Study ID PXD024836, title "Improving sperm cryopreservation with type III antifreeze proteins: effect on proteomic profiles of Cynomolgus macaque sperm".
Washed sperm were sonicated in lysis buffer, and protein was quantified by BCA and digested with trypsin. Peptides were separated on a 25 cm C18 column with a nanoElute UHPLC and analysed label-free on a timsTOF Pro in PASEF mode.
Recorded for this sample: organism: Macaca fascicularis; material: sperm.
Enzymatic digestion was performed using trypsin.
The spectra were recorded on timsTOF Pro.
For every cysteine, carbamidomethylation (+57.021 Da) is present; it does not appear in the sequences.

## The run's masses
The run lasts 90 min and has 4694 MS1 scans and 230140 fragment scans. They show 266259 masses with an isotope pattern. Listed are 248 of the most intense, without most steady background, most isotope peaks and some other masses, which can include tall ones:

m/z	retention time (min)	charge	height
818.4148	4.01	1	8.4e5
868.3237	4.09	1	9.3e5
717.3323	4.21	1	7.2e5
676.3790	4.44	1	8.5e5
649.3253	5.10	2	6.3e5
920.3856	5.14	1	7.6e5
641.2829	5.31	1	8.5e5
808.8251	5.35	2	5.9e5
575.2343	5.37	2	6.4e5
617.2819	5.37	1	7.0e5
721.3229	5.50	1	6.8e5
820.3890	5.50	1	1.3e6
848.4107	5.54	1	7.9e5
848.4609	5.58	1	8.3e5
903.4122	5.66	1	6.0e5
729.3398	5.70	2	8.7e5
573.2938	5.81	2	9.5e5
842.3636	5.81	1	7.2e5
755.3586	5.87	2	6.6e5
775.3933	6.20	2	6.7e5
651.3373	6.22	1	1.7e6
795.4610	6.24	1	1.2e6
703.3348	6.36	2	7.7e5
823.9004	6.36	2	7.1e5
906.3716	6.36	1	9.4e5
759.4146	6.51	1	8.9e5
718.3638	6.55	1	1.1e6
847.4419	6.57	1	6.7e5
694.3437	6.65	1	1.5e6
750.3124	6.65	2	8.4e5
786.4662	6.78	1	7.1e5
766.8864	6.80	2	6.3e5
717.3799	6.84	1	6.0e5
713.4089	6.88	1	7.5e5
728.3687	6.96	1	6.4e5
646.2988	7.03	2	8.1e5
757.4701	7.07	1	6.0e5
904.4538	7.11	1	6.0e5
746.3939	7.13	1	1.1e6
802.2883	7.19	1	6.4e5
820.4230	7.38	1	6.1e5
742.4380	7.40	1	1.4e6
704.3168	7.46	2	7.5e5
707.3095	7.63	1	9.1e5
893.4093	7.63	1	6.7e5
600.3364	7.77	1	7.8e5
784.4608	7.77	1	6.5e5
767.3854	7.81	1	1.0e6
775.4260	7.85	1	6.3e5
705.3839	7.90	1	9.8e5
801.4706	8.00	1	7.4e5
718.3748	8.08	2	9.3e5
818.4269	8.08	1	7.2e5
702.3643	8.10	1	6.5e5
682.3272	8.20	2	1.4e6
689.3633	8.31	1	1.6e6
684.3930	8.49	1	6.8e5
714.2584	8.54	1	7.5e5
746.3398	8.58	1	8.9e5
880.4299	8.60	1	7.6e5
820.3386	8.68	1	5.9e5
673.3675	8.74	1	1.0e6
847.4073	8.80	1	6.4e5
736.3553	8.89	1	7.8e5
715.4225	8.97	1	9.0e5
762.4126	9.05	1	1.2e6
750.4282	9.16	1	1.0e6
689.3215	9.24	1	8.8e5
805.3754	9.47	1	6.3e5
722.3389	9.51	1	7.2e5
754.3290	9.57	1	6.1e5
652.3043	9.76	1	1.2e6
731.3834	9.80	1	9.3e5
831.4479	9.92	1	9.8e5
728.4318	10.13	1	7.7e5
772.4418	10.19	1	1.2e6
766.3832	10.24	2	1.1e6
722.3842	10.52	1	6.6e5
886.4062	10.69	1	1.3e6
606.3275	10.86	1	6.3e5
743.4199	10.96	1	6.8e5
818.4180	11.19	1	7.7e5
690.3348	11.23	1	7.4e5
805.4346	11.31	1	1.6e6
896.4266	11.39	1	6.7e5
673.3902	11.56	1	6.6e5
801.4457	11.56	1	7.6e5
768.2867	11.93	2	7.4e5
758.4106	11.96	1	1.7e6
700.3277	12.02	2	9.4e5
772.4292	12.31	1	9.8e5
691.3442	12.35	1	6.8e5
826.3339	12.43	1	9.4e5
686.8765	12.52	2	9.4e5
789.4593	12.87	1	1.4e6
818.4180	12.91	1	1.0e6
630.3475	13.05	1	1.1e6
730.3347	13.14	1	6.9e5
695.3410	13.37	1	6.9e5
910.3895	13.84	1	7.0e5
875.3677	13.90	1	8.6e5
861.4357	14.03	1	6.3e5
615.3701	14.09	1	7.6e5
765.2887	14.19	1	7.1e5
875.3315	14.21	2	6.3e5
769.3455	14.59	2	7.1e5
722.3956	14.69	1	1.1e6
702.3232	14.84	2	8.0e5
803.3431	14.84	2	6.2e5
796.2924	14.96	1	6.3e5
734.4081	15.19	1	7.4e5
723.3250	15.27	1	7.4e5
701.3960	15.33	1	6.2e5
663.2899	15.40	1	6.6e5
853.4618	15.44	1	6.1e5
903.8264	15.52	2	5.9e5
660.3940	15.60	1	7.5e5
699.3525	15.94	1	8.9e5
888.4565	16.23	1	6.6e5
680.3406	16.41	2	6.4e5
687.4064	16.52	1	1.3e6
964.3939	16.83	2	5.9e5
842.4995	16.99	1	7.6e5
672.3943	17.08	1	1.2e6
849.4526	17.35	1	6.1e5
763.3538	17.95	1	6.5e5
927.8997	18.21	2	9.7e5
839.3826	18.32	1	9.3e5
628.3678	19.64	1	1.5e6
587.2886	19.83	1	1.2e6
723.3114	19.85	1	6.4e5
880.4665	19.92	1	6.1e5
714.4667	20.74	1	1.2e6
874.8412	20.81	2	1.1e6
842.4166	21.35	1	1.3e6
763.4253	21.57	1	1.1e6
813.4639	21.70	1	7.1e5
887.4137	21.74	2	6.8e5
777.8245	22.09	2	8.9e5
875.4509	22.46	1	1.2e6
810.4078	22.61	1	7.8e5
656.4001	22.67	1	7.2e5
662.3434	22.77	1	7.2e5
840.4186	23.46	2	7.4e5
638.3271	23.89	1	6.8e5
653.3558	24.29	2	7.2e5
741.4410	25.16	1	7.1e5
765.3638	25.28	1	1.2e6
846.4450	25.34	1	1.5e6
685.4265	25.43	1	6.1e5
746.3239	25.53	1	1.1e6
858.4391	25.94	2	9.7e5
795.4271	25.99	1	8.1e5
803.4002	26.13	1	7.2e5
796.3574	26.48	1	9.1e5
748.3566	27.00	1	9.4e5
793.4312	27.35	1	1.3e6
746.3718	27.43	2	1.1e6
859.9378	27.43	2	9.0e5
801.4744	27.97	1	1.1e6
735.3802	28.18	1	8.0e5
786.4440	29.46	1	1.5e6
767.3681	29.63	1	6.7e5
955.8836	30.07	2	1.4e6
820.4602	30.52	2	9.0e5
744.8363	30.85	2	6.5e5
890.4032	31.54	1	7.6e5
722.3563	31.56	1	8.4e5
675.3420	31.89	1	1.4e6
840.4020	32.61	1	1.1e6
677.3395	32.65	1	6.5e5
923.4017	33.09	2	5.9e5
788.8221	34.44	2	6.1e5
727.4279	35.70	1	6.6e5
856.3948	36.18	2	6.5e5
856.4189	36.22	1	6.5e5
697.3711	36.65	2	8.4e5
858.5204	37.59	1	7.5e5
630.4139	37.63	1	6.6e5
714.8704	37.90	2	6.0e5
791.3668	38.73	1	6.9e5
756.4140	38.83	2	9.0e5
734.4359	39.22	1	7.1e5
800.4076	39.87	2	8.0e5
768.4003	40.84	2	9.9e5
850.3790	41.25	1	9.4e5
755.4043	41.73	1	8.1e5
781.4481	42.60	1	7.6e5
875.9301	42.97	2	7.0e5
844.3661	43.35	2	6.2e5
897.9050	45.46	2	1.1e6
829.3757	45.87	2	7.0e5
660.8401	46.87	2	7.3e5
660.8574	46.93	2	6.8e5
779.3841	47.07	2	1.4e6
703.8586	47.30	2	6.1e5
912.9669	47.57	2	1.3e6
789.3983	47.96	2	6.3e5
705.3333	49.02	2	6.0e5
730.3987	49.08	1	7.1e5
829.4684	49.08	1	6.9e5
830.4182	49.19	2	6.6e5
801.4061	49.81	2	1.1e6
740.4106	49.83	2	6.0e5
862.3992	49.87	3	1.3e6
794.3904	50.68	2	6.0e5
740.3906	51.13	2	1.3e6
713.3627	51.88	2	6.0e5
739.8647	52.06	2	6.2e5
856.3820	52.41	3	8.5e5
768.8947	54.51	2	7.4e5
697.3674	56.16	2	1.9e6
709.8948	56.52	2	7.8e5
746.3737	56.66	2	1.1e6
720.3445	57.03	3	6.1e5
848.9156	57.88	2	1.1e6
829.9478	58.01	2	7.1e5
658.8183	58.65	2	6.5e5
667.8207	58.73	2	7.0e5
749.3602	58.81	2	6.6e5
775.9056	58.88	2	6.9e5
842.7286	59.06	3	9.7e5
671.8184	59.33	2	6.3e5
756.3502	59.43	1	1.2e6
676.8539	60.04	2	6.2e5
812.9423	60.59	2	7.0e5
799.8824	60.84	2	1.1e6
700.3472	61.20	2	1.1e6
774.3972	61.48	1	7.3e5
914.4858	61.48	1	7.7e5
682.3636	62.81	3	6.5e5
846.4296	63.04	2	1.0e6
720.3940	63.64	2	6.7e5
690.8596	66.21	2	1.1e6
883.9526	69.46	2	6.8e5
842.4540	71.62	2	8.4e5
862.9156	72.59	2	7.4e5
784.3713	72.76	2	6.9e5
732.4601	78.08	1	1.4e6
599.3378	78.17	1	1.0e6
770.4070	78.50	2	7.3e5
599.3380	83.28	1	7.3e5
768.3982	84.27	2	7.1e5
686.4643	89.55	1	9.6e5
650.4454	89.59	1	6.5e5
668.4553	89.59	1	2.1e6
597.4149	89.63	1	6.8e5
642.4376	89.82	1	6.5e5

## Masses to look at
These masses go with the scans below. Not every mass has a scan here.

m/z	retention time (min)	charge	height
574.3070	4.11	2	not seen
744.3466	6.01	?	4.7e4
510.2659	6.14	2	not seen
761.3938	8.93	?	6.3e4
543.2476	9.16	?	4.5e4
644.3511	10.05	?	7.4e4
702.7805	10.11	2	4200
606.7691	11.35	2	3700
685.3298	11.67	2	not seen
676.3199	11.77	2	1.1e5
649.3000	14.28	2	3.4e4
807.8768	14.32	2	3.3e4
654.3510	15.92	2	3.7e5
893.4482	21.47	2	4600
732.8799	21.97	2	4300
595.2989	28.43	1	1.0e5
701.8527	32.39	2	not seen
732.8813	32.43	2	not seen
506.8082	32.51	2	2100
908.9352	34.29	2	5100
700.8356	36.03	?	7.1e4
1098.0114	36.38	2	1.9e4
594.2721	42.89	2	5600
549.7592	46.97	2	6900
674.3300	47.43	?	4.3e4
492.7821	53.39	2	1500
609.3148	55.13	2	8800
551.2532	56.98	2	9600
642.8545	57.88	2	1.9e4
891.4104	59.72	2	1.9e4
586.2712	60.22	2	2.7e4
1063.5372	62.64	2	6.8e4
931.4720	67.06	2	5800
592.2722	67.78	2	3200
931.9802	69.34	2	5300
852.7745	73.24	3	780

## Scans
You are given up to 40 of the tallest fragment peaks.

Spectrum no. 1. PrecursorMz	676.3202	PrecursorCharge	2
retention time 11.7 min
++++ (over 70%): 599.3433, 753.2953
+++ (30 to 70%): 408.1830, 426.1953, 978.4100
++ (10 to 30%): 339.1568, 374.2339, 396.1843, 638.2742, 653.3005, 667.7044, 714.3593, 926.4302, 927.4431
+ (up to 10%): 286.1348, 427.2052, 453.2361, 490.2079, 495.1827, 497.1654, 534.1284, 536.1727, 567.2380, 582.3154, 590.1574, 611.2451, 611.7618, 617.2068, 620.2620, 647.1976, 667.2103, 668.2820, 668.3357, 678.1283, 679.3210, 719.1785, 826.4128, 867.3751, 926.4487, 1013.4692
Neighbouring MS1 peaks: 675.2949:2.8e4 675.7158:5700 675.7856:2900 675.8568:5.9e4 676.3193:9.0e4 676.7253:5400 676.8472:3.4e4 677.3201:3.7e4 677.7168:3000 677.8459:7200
What each peak is: 374.2339 is y3; 599.3433 is y5; 714.3593 is y6; 926.4487 is y8; 1013.4692 is y9; 339.1568 is b3; 426.1953 is b4; 638.2742 is b6; 753.2953 is b7; 978.4100 is b9; 582.3154 is y5-NH3; 408.1830 is b4-H2O; 620.2620 is b6-H2O
Interpretation: QD[Dehydrated]LSPDDPQVQK (confidence 35%)

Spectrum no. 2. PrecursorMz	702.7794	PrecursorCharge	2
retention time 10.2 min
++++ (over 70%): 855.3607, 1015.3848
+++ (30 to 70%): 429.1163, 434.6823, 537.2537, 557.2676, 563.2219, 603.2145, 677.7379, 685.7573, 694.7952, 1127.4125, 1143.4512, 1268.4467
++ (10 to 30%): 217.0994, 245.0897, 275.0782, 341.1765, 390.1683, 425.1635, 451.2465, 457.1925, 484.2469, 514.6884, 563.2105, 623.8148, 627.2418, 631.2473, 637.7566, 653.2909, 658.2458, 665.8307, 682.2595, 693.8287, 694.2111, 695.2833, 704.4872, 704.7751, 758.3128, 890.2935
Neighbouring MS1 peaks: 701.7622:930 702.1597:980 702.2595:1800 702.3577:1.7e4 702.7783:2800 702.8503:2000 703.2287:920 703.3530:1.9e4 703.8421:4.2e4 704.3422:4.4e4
What each peak is: 855.3607 is y7; 1015.3848 is y8; 1143.4512 is y9; 563.2219 is y9-H2O(2+); 245.0897 is b2-NH3
Interpretation: FNQCGTCNEFK (confidence 80%)

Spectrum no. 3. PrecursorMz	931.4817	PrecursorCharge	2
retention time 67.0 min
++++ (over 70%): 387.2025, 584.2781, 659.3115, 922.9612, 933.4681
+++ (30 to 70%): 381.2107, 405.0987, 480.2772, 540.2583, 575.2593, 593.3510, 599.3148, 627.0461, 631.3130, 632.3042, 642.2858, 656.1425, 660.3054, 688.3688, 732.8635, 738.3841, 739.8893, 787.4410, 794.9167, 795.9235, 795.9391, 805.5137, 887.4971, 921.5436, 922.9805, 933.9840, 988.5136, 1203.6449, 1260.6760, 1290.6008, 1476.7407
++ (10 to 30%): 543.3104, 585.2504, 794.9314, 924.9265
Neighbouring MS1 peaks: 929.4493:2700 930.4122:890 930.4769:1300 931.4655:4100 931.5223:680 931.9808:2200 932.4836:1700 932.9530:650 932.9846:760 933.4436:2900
What each peak is: 381.2107 is y3; 480.2772 is y4; 593.3510 is y5; 805.5137 is y7; 1203.6449 is y11; 1260.6760 is y12; 738.3841 is y14(2+); 794.9314 is y15(2+); 387.2025 is b3; 659.3115 is b6; 584.2781 is b5-H2O; 642.2858 is b6-NH3; 631.3130 is a6; 922.9805 is precursor-NH3(2+)
Interpretation: SWITNGPDADVLIVYAK (confidence 90%)

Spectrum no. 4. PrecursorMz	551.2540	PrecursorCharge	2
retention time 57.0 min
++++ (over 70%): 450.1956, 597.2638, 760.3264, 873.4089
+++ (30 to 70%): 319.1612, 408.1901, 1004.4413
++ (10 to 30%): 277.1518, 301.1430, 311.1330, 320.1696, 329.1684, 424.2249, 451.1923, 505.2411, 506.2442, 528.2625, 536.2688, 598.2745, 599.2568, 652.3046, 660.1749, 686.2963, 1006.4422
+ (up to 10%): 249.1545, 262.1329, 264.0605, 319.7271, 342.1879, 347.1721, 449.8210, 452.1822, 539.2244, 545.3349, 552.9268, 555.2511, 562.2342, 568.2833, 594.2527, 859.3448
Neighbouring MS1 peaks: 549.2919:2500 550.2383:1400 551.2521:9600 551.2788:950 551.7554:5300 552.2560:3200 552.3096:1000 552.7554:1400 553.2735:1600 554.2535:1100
What each peak is: 262.1329 is y2; 319.1612 is y3; 450.1956 is y4; 597.2638 is y5; 760.3264 is y6; 873.4089 is y7; 1004.4413 is y8; 342.1879 is b3; 505.2411 is b4; 652.3046 is b5; 301.1430 is y3-H2O; 277.1518 is internal LY; 311.1330 is internal YF; 408.1901 is internal MLY
Interpretation: PMLYFMGDK (confidence 99%)

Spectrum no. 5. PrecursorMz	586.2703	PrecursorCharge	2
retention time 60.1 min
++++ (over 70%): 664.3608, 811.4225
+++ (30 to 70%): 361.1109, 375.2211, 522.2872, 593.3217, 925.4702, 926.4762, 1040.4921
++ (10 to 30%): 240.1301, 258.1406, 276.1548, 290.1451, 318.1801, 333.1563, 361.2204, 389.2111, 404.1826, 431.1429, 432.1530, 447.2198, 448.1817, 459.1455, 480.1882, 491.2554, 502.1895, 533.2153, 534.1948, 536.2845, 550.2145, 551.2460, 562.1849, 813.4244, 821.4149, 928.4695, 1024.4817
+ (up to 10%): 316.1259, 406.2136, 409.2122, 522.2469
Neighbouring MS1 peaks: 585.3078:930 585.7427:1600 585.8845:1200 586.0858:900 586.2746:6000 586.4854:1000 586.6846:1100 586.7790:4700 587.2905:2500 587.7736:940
What each peak is: 276.1548 is y2; 375.2211 is y3; 522.2872 is y4; 593.3217 is y5; 664.3608 is y6; 811.4225 is y7; 406.2136 is y7(2+); 925.4702 is y8; 1040.4921 is y9; 361.1109 is b3; 258.1406 is y2-H2O; 562.1849 is b5-NH3; 290.1451 is internal FAA; 318.1801 is internal AFV; 389.2111 is internal AAFV; 447.2198 is internal AFVE; 926.4762 is y8 M+1
Interpretation: MDNFAAFVEK (confidence 99%)

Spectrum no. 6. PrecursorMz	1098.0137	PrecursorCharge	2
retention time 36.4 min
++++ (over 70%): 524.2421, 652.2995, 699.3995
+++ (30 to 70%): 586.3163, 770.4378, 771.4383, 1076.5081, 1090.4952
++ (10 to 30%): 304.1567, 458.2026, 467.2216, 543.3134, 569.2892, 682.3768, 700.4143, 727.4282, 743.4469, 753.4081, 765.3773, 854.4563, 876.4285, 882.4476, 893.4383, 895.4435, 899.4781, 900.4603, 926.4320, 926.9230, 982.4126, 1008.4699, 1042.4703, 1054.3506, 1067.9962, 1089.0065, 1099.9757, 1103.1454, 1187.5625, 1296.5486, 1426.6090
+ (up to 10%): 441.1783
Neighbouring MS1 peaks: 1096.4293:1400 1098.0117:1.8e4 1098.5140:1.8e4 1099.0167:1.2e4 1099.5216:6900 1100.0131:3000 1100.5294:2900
What each peak is: 304.1567 is y2; 467.2216 is y3; 524.2421 is y4; 652.2995 is y5; 765.3773 is y6; 893.4383 is y7; 1008.4699 is y8; 1296.5486 is y10; 926.4320 is y15(2+); 586.3163 is b5; 699.3995 is b6; 770.4378 is b7; 899.4781 is b8; 1187.5625 is b10; 876.4285 is y7-NH3; 569.2892 is b5-NH3; 682.3768 is b6-NH3; 753.4081 is b7-NH3; 882.4476 is b8-NH3; 1042.4703 is b9-NH3; 1089.0065 is precursor-H2O(2+)
Interpretation: ITEAK[Carbamyl]LAECQDQLQGYER (confidence 90%)

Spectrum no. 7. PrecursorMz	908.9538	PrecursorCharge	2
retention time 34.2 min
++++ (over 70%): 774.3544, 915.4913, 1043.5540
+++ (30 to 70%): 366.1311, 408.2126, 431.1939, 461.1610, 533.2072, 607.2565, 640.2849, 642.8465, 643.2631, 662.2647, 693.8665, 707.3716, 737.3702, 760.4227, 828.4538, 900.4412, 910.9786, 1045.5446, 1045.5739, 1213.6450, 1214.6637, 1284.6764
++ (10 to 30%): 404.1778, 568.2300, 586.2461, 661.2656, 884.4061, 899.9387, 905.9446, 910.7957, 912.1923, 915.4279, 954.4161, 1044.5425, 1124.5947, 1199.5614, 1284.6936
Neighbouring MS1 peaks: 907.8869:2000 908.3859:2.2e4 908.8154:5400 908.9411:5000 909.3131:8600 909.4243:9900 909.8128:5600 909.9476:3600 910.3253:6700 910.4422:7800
What each peak is: 408.2126 is y3; 828.4538 is y7; 915.4913 is y8; 1043.5540 is y10; 1213.6450 is y12; 1284.6936 is y13; 642.8465 is y13(2+); 533.2072 is b5; 661.2656 is b7; 774.3544 is b8; 586.2461 is b6-H2O; 643.2631 is b7-H2O; 884.4061 is b10-H2O; 899.9387 is precursor-H2O(2+); 900.4412 is precursor-NH3(2+)
Interpretation: SSQETAGIGASAHLVNFK (confidence 90%)

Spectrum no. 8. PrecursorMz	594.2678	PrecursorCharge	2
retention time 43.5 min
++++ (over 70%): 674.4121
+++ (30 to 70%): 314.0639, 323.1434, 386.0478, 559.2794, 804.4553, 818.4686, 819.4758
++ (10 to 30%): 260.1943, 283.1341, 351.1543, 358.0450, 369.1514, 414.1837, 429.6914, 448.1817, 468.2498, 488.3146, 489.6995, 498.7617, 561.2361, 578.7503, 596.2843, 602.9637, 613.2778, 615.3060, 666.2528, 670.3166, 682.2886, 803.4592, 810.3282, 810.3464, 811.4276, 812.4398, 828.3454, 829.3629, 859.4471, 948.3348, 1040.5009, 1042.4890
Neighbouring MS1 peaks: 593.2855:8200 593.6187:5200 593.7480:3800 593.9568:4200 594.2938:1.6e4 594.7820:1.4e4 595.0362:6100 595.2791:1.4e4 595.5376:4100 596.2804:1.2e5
What each peak is: 811.4276 is y7; 1040.5009 is y9; 666.2528 is b6
Interpretation: M[Oxidation]DNFAAFVEK (confidence 55%)

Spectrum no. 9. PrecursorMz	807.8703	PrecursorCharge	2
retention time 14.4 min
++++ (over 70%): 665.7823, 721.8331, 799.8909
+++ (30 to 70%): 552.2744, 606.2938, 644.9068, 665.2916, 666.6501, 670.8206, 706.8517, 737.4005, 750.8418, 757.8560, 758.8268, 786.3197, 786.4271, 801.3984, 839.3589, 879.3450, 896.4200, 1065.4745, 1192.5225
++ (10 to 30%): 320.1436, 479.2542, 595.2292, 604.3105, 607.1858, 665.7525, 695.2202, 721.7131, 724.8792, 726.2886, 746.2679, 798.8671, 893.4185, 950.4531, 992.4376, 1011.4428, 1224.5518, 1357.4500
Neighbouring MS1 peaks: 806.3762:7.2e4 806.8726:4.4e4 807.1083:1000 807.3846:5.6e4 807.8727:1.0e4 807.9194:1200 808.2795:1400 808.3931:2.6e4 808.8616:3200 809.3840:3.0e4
What each peak is: 604.3105 is y5; 879.3450 is y7; 992.4376 is y8; 1192.5225 is y10; 665.2916 is y11(2+); 721.8331 is y12(2+); 552.2744 is b5; 896.4200 is b8; 1011.4428 is b9; 1224.5518 is b11; 798.8671 is precursor-H2O(2+)
Interpretation: TAIHEALCDNVDTR (confidence 99%)

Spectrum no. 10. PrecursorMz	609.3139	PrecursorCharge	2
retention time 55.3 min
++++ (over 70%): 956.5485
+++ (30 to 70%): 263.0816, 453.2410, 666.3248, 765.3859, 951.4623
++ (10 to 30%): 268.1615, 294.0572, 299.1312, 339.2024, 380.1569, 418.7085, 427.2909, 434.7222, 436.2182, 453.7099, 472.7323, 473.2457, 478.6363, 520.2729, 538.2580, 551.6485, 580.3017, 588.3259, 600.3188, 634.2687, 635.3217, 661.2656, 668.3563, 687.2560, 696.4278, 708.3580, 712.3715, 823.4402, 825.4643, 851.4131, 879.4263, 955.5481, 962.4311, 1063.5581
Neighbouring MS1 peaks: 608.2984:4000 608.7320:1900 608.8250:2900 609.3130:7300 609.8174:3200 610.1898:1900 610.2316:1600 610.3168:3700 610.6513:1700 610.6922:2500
What each peak is: 666.3248 is y6; 765.3859 is y7; 879.4263 is y8; 1063.5581 is y10; 268.1615 is b3; 339.2024 is b4; 453.2410 is b5; 436.2182 is b5-NH3; 600.3188 is precursor-H2O(2+)
Interpretation: PGLANVGEYAAR (confidence 75%)

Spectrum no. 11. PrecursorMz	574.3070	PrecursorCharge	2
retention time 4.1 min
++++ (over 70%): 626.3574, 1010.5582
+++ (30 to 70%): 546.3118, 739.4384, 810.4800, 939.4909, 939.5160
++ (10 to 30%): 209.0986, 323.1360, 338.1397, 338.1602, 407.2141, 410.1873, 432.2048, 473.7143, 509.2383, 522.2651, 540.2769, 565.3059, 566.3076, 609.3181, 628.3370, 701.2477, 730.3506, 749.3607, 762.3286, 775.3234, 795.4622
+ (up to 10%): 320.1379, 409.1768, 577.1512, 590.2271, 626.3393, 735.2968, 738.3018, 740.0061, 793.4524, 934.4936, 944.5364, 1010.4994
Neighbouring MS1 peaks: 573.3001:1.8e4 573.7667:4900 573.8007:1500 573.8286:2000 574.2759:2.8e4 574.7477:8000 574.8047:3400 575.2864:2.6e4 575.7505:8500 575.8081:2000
What each peak is: 626.3574 is y5; 739.4384 is y6; 810.4800 is y7; 939.5160 is y8; 1010.5582 is y9; 209.0986 is b2; 338.1397 is b3; 409.1768 is b4; 522.2651 is b5; 609.3181 is y5-NH3; 793.4524 is y7-NH3; 320.1379 is b3-H2O; 730.3506 is b7-H2O; 565.3059 is precursor-H2O(2+)
Interpretation: HAEALPEKPR (confidence 99%)

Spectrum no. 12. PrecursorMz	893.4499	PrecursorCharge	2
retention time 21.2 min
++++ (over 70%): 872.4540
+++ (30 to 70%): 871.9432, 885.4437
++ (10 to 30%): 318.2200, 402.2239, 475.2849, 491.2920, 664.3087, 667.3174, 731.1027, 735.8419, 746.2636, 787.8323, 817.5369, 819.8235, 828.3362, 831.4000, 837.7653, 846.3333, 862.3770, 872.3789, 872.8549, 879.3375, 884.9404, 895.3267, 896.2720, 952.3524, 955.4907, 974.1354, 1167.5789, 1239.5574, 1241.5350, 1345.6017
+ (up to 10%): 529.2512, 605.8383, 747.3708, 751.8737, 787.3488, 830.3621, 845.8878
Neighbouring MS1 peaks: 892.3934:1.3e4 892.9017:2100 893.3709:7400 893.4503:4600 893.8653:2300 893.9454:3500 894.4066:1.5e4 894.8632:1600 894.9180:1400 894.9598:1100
What each peak is: 831.4000 is y7; 1167.5789 is b10; 747.3708 is b13-NH3(2+); 884.9404 is precursor-NH3(2+)
Interpretation: K[Carbamyl]IDQEGKIPDETLEK (confidence 20%); or KIDQEGKIPDETLEK[Carbamyl] (confidence 15%)
Same sequence; the site is what is uncertain.

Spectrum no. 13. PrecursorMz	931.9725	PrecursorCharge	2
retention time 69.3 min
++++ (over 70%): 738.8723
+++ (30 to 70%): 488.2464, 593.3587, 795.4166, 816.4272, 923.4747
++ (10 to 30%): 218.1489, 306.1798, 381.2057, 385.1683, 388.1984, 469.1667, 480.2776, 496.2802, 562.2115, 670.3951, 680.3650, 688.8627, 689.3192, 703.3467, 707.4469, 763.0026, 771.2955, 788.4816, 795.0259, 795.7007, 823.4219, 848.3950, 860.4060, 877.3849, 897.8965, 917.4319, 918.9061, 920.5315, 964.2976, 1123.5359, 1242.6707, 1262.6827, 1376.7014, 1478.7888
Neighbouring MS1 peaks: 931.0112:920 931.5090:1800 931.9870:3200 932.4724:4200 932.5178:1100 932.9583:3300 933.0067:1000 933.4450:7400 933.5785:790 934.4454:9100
Relative to scan 3, the neutral mass is about 0.98 Da heavier. Recurring here: scan 3's y3, y4 and y5. Shifted by that mass, divided by the ion's charge: that scan's y14(2+) to 738.8723, y15(2+) to 795.4166.
What each peak is: 218.1489 is y2; 381.2057 is y3; 480.2776 is y4; 593.3587 is y5; 920.5315 is y8; 496.2802 is y9(2+); 738.8723 is y14(2+); 795.4166 is y15(2+); 488.2464 is b4; 788.4816 is y7-NH3; 1242.6707 is y12-H2O; 923.4747 is precursor-NH3(2+)
Interpretation: SWITN[Deamidated]GPDADVLIVYAK (confidence 90%)

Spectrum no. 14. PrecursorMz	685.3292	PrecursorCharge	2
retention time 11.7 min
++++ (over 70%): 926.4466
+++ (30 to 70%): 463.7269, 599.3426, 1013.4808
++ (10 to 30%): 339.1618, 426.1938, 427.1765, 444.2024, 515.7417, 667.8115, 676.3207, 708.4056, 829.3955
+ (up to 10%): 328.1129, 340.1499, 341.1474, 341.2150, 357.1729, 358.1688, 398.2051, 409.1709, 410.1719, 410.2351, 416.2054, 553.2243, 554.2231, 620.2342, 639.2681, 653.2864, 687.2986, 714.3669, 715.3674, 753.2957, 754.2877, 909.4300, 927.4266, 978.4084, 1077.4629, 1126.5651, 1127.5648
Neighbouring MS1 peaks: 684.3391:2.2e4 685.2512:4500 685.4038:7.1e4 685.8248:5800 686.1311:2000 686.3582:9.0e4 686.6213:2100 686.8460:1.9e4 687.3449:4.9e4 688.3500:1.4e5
What each peak is: 599.3426 is y5; 714.3669 is y6; 829.3955 is y7; 926.4466 is y8; 463.7269 is y8(2+); 1013.4808 is y9; 1126.5651 is y10; 357.1729 is b3; 444.2024 is b4; 909.4300 is y8-NH3; 339.1618 is b3-H2O; 340.1499 is b3-NH3; 426.1938 is b4-H2O; 427.1765 is b4-NH3; 753.2957 is b7-H2O; 754.2877 is b7-NH3; 978.4084 is b9-H2O; 1077.4629 is b10-H2O; 676.3207 is precursor-H2O(2+); 328.1129 is internal PDD; 1127.5648 is y10 M+1
Interpretation: QDLSPDDPQVQK (confidence 99%)

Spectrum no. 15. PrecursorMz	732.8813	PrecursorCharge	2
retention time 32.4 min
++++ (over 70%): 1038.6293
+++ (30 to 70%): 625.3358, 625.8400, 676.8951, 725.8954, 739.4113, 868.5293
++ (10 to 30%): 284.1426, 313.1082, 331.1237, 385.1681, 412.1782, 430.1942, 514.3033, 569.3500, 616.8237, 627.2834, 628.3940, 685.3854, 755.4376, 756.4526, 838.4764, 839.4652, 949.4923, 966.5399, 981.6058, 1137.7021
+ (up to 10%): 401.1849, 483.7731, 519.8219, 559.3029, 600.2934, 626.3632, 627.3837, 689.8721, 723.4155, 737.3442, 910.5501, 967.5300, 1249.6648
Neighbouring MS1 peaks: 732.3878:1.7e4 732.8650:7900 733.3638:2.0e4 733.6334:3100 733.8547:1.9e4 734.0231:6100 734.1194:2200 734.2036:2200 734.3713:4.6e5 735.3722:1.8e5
What each peak is: 739.4113 is y7; 838.4764 is y8; 966.5399 is y9; 483.7731 is y9(2+); 1249.6648 is y11; 625.3358 is y11(2+); 627.2834 is b5; 949.4923 is y9-NH3; 616.8237 is y11-NH3(2+); 625.8400 is y11(2+) M+1
Interpretation: SQPWQVLVASHGR (confidence 75%)

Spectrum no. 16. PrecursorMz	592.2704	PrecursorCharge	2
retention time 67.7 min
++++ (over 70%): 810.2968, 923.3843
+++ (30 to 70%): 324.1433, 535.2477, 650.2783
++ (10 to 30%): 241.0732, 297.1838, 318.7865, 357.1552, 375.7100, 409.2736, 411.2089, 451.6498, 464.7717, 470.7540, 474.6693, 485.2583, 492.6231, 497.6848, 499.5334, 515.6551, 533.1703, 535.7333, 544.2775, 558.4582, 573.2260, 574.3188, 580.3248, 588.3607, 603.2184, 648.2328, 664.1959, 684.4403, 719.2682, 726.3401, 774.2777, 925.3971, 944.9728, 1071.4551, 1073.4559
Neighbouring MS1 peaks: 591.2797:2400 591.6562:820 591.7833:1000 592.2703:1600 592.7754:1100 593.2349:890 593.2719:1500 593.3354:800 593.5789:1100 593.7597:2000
What each peak is: 535.2477 is y4; 650.2783 is y5; 810.2968 is y6; 923.3843 is y7; 535.7333 is y8(2+)
Interpretation: LFLCDMQEK (confidence 99%)

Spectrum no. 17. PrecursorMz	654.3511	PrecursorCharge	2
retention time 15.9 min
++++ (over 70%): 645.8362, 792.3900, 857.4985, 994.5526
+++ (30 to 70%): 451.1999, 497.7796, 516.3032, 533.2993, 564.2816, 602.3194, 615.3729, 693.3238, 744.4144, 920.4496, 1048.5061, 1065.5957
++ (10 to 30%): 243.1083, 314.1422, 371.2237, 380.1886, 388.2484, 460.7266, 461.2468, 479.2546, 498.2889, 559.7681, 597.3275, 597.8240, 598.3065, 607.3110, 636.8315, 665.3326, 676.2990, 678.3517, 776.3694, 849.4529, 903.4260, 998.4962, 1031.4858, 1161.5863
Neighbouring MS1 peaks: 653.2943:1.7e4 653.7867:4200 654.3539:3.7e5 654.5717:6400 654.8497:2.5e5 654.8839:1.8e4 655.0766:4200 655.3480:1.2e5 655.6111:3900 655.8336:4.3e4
What each peak is: 388.2484 is y3; 516.3032 is y4; 615.3729 is y5; 744.4144 is y6; 857.4985 is y7; 994.5526 is y8; 497.7796 is y8(2+); 1065.5957 is y9; 533.2993 is y9(2+); 597.3275 is y10(2+); 243.1083 is b2; 314.1422 is b3; 451.1999 is b4; 564.2816 is b5; 693.3238 is b6; 792.3900 is b7; 920.4496 is b8; 460.7266 is b8(2+); 1048.5061 is b9; 1161.5863 is b10; 371.2237 is y3-NH3; 676.2990 is b6-NH3; 903.4260 is b8-NH3; 1031.4858 is b9-NH3; 665.3326 is a6; 645.8362 is precursor-NH3(2+); 380.1886 is internal HLE; 479.2546 is internal HLEV; 597.8240 is y10(2+) M+1
Interpretation: NQAHLEVQQLK (confidence 99%)

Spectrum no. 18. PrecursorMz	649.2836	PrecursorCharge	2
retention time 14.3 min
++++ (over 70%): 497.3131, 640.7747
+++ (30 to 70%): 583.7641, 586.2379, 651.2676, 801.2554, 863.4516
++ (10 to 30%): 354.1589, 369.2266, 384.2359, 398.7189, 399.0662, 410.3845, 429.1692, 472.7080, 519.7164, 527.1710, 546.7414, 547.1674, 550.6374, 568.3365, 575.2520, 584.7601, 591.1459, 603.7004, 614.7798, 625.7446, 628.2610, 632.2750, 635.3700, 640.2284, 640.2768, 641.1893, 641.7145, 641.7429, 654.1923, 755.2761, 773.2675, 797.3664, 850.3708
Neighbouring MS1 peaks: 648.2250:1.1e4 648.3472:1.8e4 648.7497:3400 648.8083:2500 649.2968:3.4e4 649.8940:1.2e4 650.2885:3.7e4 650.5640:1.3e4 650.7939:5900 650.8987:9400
What each peak is: no assignments
Interpretation: none found

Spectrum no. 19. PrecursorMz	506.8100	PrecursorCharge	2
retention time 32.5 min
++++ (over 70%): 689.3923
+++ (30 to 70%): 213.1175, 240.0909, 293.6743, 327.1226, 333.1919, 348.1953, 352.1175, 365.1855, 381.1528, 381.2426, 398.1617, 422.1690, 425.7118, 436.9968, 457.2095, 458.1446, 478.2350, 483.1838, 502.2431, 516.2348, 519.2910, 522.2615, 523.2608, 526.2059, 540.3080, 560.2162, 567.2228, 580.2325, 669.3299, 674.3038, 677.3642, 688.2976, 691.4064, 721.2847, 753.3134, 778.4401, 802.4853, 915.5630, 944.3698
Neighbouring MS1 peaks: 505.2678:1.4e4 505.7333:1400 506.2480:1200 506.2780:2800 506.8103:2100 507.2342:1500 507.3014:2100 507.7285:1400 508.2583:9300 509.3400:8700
What each peak is: 519.2910 is y4; 689.3923 is y6; 802.4853 is y7; 915.5630 is y8; 381.2426 is b4
Interpretation: PIIGILMQK (confidence 99%)

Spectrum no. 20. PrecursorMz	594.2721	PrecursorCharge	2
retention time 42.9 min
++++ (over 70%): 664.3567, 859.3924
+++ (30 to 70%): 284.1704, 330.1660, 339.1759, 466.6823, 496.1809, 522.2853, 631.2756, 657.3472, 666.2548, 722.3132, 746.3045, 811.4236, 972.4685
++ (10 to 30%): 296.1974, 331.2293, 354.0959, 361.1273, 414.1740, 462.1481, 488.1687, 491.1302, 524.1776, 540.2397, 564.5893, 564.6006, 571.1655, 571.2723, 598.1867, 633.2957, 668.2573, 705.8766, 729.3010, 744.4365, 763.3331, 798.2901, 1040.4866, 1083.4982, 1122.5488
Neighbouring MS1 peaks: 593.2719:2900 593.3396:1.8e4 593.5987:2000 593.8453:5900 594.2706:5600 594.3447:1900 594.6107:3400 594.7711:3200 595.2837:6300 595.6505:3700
What each peak is: 522.2853 is y4; 664.3567 is y6; 811.4236 is y7; 1040.4866 is y9; 524.1776 is b4; 666.2548 is b6; 496.1809 is a4
Interpretation: M[Oxidation]DNFAAFVEK (confidence 45%)

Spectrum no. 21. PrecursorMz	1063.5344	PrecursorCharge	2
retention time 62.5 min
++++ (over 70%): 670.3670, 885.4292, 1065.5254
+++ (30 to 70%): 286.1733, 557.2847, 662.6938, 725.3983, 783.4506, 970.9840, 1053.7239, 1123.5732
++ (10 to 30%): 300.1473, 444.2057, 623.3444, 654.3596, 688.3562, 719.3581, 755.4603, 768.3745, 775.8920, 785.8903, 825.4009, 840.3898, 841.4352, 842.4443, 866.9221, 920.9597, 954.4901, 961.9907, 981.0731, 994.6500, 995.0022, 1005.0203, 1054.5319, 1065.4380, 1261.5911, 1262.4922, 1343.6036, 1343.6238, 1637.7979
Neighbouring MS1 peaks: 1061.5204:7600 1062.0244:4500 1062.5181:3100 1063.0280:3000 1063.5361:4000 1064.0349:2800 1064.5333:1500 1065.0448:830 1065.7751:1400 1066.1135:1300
What each peak is: no assignments
Interpretation: not identified

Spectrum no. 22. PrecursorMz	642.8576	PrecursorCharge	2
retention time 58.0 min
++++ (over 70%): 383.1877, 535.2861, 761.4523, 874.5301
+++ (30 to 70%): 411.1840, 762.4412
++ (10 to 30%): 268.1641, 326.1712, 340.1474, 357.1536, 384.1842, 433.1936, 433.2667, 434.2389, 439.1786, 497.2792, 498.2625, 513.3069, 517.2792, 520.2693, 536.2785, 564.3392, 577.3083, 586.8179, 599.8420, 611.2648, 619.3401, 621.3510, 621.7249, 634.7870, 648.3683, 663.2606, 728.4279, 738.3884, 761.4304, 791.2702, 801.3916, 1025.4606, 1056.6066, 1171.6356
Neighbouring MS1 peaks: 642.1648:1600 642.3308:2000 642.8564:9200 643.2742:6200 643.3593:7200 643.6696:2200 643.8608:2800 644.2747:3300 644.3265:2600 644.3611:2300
What each peak is: 434.2389 is y3; 535.2861 is y4; 648.3683 is y5; 761.4523 is y6; 874.5301 is y7; 1056.6066 is y9; 1171.6356 is y10; 340.1474 is b3; 411.1840 is b4; 517.2792 is y4-H2O; 577.3083 is y10-H2O(2+); 619.3401 is b6-H2O; 383.1877 is a4
Interpretation: IDE[Dehydrated]AILITWTK (confidence 65%); or ID[Dehydrated]EAILITWTK (confidence 25%)
Same sequence; the site is what is uncertain.

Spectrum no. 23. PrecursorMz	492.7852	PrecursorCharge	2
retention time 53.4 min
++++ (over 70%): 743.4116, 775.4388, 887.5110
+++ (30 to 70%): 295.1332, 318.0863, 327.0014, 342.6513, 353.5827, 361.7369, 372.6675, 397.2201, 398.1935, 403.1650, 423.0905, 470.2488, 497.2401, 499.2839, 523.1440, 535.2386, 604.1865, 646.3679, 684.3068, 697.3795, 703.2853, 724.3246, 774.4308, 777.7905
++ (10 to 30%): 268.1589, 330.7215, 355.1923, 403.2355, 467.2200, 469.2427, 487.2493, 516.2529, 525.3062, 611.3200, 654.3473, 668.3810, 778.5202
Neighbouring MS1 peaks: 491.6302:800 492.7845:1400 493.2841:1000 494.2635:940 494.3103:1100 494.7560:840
What each peak is: 774.4308 is y8; 887.5110 is y9; 268.1589 is b3; 355.1923 is b4; 525.3062 is b6; 654.3473 is b7
Interpretation: PLGSAVEAIK (confidence 85%)

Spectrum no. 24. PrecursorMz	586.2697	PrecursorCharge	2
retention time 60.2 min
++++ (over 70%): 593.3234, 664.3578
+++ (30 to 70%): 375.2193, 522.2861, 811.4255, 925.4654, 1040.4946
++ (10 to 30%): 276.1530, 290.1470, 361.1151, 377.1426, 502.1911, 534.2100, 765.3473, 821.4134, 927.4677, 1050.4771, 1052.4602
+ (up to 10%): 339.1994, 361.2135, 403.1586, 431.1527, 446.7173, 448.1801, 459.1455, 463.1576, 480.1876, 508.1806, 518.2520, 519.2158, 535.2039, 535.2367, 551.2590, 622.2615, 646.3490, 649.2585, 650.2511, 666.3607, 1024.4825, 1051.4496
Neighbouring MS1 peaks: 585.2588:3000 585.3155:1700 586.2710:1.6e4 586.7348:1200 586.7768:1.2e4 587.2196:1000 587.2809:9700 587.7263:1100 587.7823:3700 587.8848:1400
Same precursor as scan 5 and at about the same time. Recurring here: scan 5's y2, y3, y4, y5, y6, y7, y8 and y9.
What each peak is: 276.1530 is y2; 375.2193 is y3; 522.2861 is y4; 593.3234 is y5; 664.3578 is y6; 811.4255 is y7; 925.4654 is y8; 1040.4946 is y9; 361.1151 is b3; 508.1806 is b4; 650.2511 is b6; 646.3490 is y6-H2O; 480.1876 is a4; 622.2615 is a6; 290.1470 is internal FAA; 377.1426 is internal DNF; 448.1801 is internal DNFA
Interpretation: MDNFAAFVEK (confidence 99%)

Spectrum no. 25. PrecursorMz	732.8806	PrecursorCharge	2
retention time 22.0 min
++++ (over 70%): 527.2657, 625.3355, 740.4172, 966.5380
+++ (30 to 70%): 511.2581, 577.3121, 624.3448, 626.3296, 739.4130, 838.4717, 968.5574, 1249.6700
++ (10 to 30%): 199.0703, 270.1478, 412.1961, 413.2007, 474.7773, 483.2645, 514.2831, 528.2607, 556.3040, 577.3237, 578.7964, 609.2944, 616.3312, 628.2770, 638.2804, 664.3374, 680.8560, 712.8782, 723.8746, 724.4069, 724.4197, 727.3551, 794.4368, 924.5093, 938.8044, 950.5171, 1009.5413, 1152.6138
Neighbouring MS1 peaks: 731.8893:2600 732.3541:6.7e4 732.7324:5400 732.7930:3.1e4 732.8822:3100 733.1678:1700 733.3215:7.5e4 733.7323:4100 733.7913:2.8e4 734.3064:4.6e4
What each peak is: 527.2657 is y5; 626.3296 is y6; 739.4130 is y7; 838.4717 is y8; 966.5380 is y9; 1152.6138 is y10; 1249.6700 is y11; 625.3355 is y11(2+); 1009.5413 is b9; 616.3312 is y11-H2O(2+); 680.8560 is y12-NH3(2+); 199.0703 is b2-NH3; 723.8746 is precursor-H2O(2+); 412.1961 is internal QPW; 511.2581 is internal PWQV; 624.3448 is internal PWQVL
Interpretation: SQPWQVLVASHGR (confidence 99%)

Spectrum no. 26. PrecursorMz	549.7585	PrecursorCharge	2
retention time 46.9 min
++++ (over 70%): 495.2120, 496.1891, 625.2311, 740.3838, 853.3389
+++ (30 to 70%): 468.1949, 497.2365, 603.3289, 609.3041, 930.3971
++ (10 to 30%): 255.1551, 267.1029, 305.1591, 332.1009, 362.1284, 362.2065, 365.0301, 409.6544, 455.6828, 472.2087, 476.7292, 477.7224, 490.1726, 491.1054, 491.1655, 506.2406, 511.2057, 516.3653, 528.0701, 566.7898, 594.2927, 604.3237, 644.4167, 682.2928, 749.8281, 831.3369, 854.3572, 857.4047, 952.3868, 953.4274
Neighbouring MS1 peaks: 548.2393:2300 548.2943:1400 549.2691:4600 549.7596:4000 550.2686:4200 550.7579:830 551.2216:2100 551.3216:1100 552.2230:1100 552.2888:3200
What each peak is: 603.3289 is y5; 740.3838 is y6; 496.1891 is b4; 625.2311 is b5; 853.3389 is b7; 468.1949 is a4; 495.2120 is internal HEID
Interpretation: DGWHEIDVK (confidence 95%)

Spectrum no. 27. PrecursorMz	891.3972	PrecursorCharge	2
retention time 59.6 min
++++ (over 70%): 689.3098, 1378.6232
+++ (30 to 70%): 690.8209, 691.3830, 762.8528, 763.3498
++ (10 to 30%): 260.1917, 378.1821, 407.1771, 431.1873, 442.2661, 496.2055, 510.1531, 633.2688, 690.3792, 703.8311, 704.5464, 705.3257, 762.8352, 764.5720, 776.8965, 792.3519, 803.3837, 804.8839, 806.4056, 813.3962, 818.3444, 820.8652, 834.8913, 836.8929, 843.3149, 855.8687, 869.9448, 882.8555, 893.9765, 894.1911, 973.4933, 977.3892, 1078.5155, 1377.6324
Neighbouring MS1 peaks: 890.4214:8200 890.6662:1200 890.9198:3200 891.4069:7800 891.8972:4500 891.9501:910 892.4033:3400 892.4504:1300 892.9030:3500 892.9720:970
What each peak is: 260.1917 is y2; 690.3792 is y6; 1078.5155 is y9; 1377.6324 is y12; 689.3098 is y12(2+); 762.8528 is y13(2+); 855.8687 is y15(2+); 977.3892 is b9; 431.1873 is internal ADFP; 763.3498 is y13(2+) M+1
Interpretation: AADFPSDWSDGEIMLK (confidence 90%)

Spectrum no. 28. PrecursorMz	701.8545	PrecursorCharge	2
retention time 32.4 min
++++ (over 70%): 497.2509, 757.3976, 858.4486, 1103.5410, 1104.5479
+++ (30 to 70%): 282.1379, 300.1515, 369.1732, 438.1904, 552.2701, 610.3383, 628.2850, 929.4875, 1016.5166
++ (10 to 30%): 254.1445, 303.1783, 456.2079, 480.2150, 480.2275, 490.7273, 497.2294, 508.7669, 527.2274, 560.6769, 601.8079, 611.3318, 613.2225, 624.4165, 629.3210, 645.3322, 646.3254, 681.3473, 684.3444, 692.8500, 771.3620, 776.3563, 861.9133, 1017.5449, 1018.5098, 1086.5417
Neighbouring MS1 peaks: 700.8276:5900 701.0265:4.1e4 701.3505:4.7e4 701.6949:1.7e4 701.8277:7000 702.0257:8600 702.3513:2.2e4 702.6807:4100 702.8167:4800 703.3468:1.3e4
What each peak is: 303.1783 is y3; 497.2509 is y5; 610.3383 is y6; 757.3976 is y7; 858.4486 is y8; 929.4875 is y9; 1016.5166 is y10; 508.7669 is y10(2+); 1103.5410 is y11; 552.2701 is y11(2+); 601.8079 is y12(2+); 645.3322 is y13(2+); 300.1515 is b3; 480.2275 is y5-NH3; 1086.5417 is y11-NH3; 282.1379 is b3-H2O; 369.1732 is b4-H2O; 456.2079 is b5-H2O; 628.2850 is b7-H2O; 692.8500 is precursor-H2O(2+); 1104.5479 is y11 M+1
Interpretation: [Acetyl]-ASVSSATFLGHGAR (confidence 99%)

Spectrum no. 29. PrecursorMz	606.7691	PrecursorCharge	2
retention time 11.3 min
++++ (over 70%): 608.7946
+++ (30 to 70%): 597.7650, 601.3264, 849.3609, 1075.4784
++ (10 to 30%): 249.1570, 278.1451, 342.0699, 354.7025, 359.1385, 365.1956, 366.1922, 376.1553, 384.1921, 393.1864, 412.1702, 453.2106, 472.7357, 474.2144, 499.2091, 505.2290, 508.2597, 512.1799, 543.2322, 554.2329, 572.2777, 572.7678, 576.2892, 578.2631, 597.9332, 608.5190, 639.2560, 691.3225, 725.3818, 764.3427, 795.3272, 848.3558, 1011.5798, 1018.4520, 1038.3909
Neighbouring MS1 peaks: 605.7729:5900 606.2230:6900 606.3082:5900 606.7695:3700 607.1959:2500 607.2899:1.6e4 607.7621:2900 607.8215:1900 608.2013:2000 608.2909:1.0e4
What each peak is: 393.1864 is y3; 848.3558 is y6; 1018.4520 is y8; 1075.4784 is y9; 365.1956 is b4; 691.3225 is b6; 376.1553 is y3-NH3; 597.7650 is precursor-H2O(2+)
Interpretation: HGGLYYESMR (confidence 99%)

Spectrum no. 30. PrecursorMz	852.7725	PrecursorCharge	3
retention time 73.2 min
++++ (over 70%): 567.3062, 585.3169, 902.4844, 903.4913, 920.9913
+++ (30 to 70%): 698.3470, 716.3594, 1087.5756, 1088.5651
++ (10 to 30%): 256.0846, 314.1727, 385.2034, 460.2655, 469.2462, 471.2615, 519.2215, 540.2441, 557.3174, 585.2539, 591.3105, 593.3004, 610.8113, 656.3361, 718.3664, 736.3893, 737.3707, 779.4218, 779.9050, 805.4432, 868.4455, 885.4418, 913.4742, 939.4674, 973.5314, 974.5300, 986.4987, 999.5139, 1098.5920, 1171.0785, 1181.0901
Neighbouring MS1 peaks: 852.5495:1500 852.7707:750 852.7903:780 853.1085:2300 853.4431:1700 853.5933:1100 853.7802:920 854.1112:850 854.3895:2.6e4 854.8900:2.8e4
What each peak is: 460.2655 is y4; 591.3105 is y5; 805.4432 is y7; 902.4844 is y8; 973.5314 is y9; 1087.5756 is y10; 779.4218 is y15(2+); 920.9913 is y18(2+); 986.4987 is y19(2+); 314.1727 is b3; 385.2034 is b4; 585.3169 is b6; 716.3594 is b7; 999.5139 is b10; 1098.5920 is b11; 1171.0785 is y23-NH3(2+); 567.3062 is b6-H2O; 698.3470 is b7-H2O; 903.4913 is y8 M+1; 974.5300 is y9 M+1
Interpretation: VVDASIMPSVVSGNLNAPTIMIAEK (confidence 90%)

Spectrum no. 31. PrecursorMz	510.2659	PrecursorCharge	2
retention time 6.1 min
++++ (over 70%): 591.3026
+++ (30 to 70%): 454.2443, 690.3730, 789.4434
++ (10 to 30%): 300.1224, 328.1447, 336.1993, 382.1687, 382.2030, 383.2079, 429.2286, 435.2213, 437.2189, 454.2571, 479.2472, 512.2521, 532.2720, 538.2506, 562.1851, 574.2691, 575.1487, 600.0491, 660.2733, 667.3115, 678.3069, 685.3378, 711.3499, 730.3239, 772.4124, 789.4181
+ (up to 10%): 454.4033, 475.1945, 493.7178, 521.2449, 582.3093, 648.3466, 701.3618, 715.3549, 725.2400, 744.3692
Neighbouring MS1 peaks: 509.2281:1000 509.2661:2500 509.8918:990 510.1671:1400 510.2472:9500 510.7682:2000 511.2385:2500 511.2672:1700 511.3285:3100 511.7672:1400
What each peak is: 383.2079 is y3; 454.2571 is y4; 591.3026 is y5; 690.3730 is y6; 789.4434 is y7; 429.2286 is b4; 437.2189 is y4-NH3; 574.2691 is y5-NH3; 772.4124 is y7-NH3; 336.1993 is internal VVH
Interpretation: TEVVHAHAR (confidence 99%)

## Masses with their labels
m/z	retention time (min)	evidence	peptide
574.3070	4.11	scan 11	HAEALPEKPR
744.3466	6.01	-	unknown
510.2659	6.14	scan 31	TEVVHAHAR
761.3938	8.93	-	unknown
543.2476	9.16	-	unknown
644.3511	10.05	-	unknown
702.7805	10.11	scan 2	FNQCGTCNEFK (uncertain)
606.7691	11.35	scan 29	HGGLYYESMR
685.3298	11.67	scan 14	QDLSPDDPQVQK
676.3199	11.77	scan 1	QD[Dehydrated]LSPDDPQVQK (only a guess)
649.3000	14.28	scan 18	unknown
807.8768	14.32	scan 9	TAIHEALCDNVDTR
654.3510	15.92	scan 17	NQAHLEVQQLK
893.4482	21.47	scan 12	K[Carbamyl]IDQEGKIPDETLEK (only a guess)
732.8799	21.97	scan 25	SQPWQVLVASHGR
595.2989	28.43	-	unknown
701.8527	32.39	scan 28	[Acetyl]-ASVSSATFLGHGAR
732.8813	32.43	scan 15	SQPWQVLVASHGR (uncertain)
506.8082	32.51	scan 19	PIIGILMQK
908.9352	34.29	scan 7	SSQETAGIGASAHLVNFK
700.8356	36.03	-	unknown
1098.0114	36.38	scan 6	ITEAK[Carbamyl]LAECQDQLQGYER
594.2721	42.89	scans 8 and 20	M[Oxidation]DNFAAFVEK (uncertain)
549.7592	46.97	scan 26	DGWHEIDVK
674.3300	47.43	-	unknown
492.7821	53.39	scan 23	PLGSAVEAIK
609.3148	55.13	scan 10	PGLANVGEYAAR (uncertain)
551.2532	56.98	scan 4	PMLYFMGDK
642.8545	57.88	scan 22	IDE[Dehydrated]AILITWTK (site uncertain)
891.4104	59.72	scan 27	AADFPSDWSDGEIMLK
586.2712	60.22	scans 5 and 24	MDNFAAFVEK
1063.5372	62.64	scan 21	unknown
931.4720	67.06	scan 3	SWITNGPDADVLIVYAK
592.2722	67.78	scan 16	LFLCDMQEK
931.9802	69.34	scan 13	SWITN[Deamidated]GPDADVLIVYAK
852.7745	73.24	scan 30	VVDASIMPSVVSGNLNAPTIMIAEK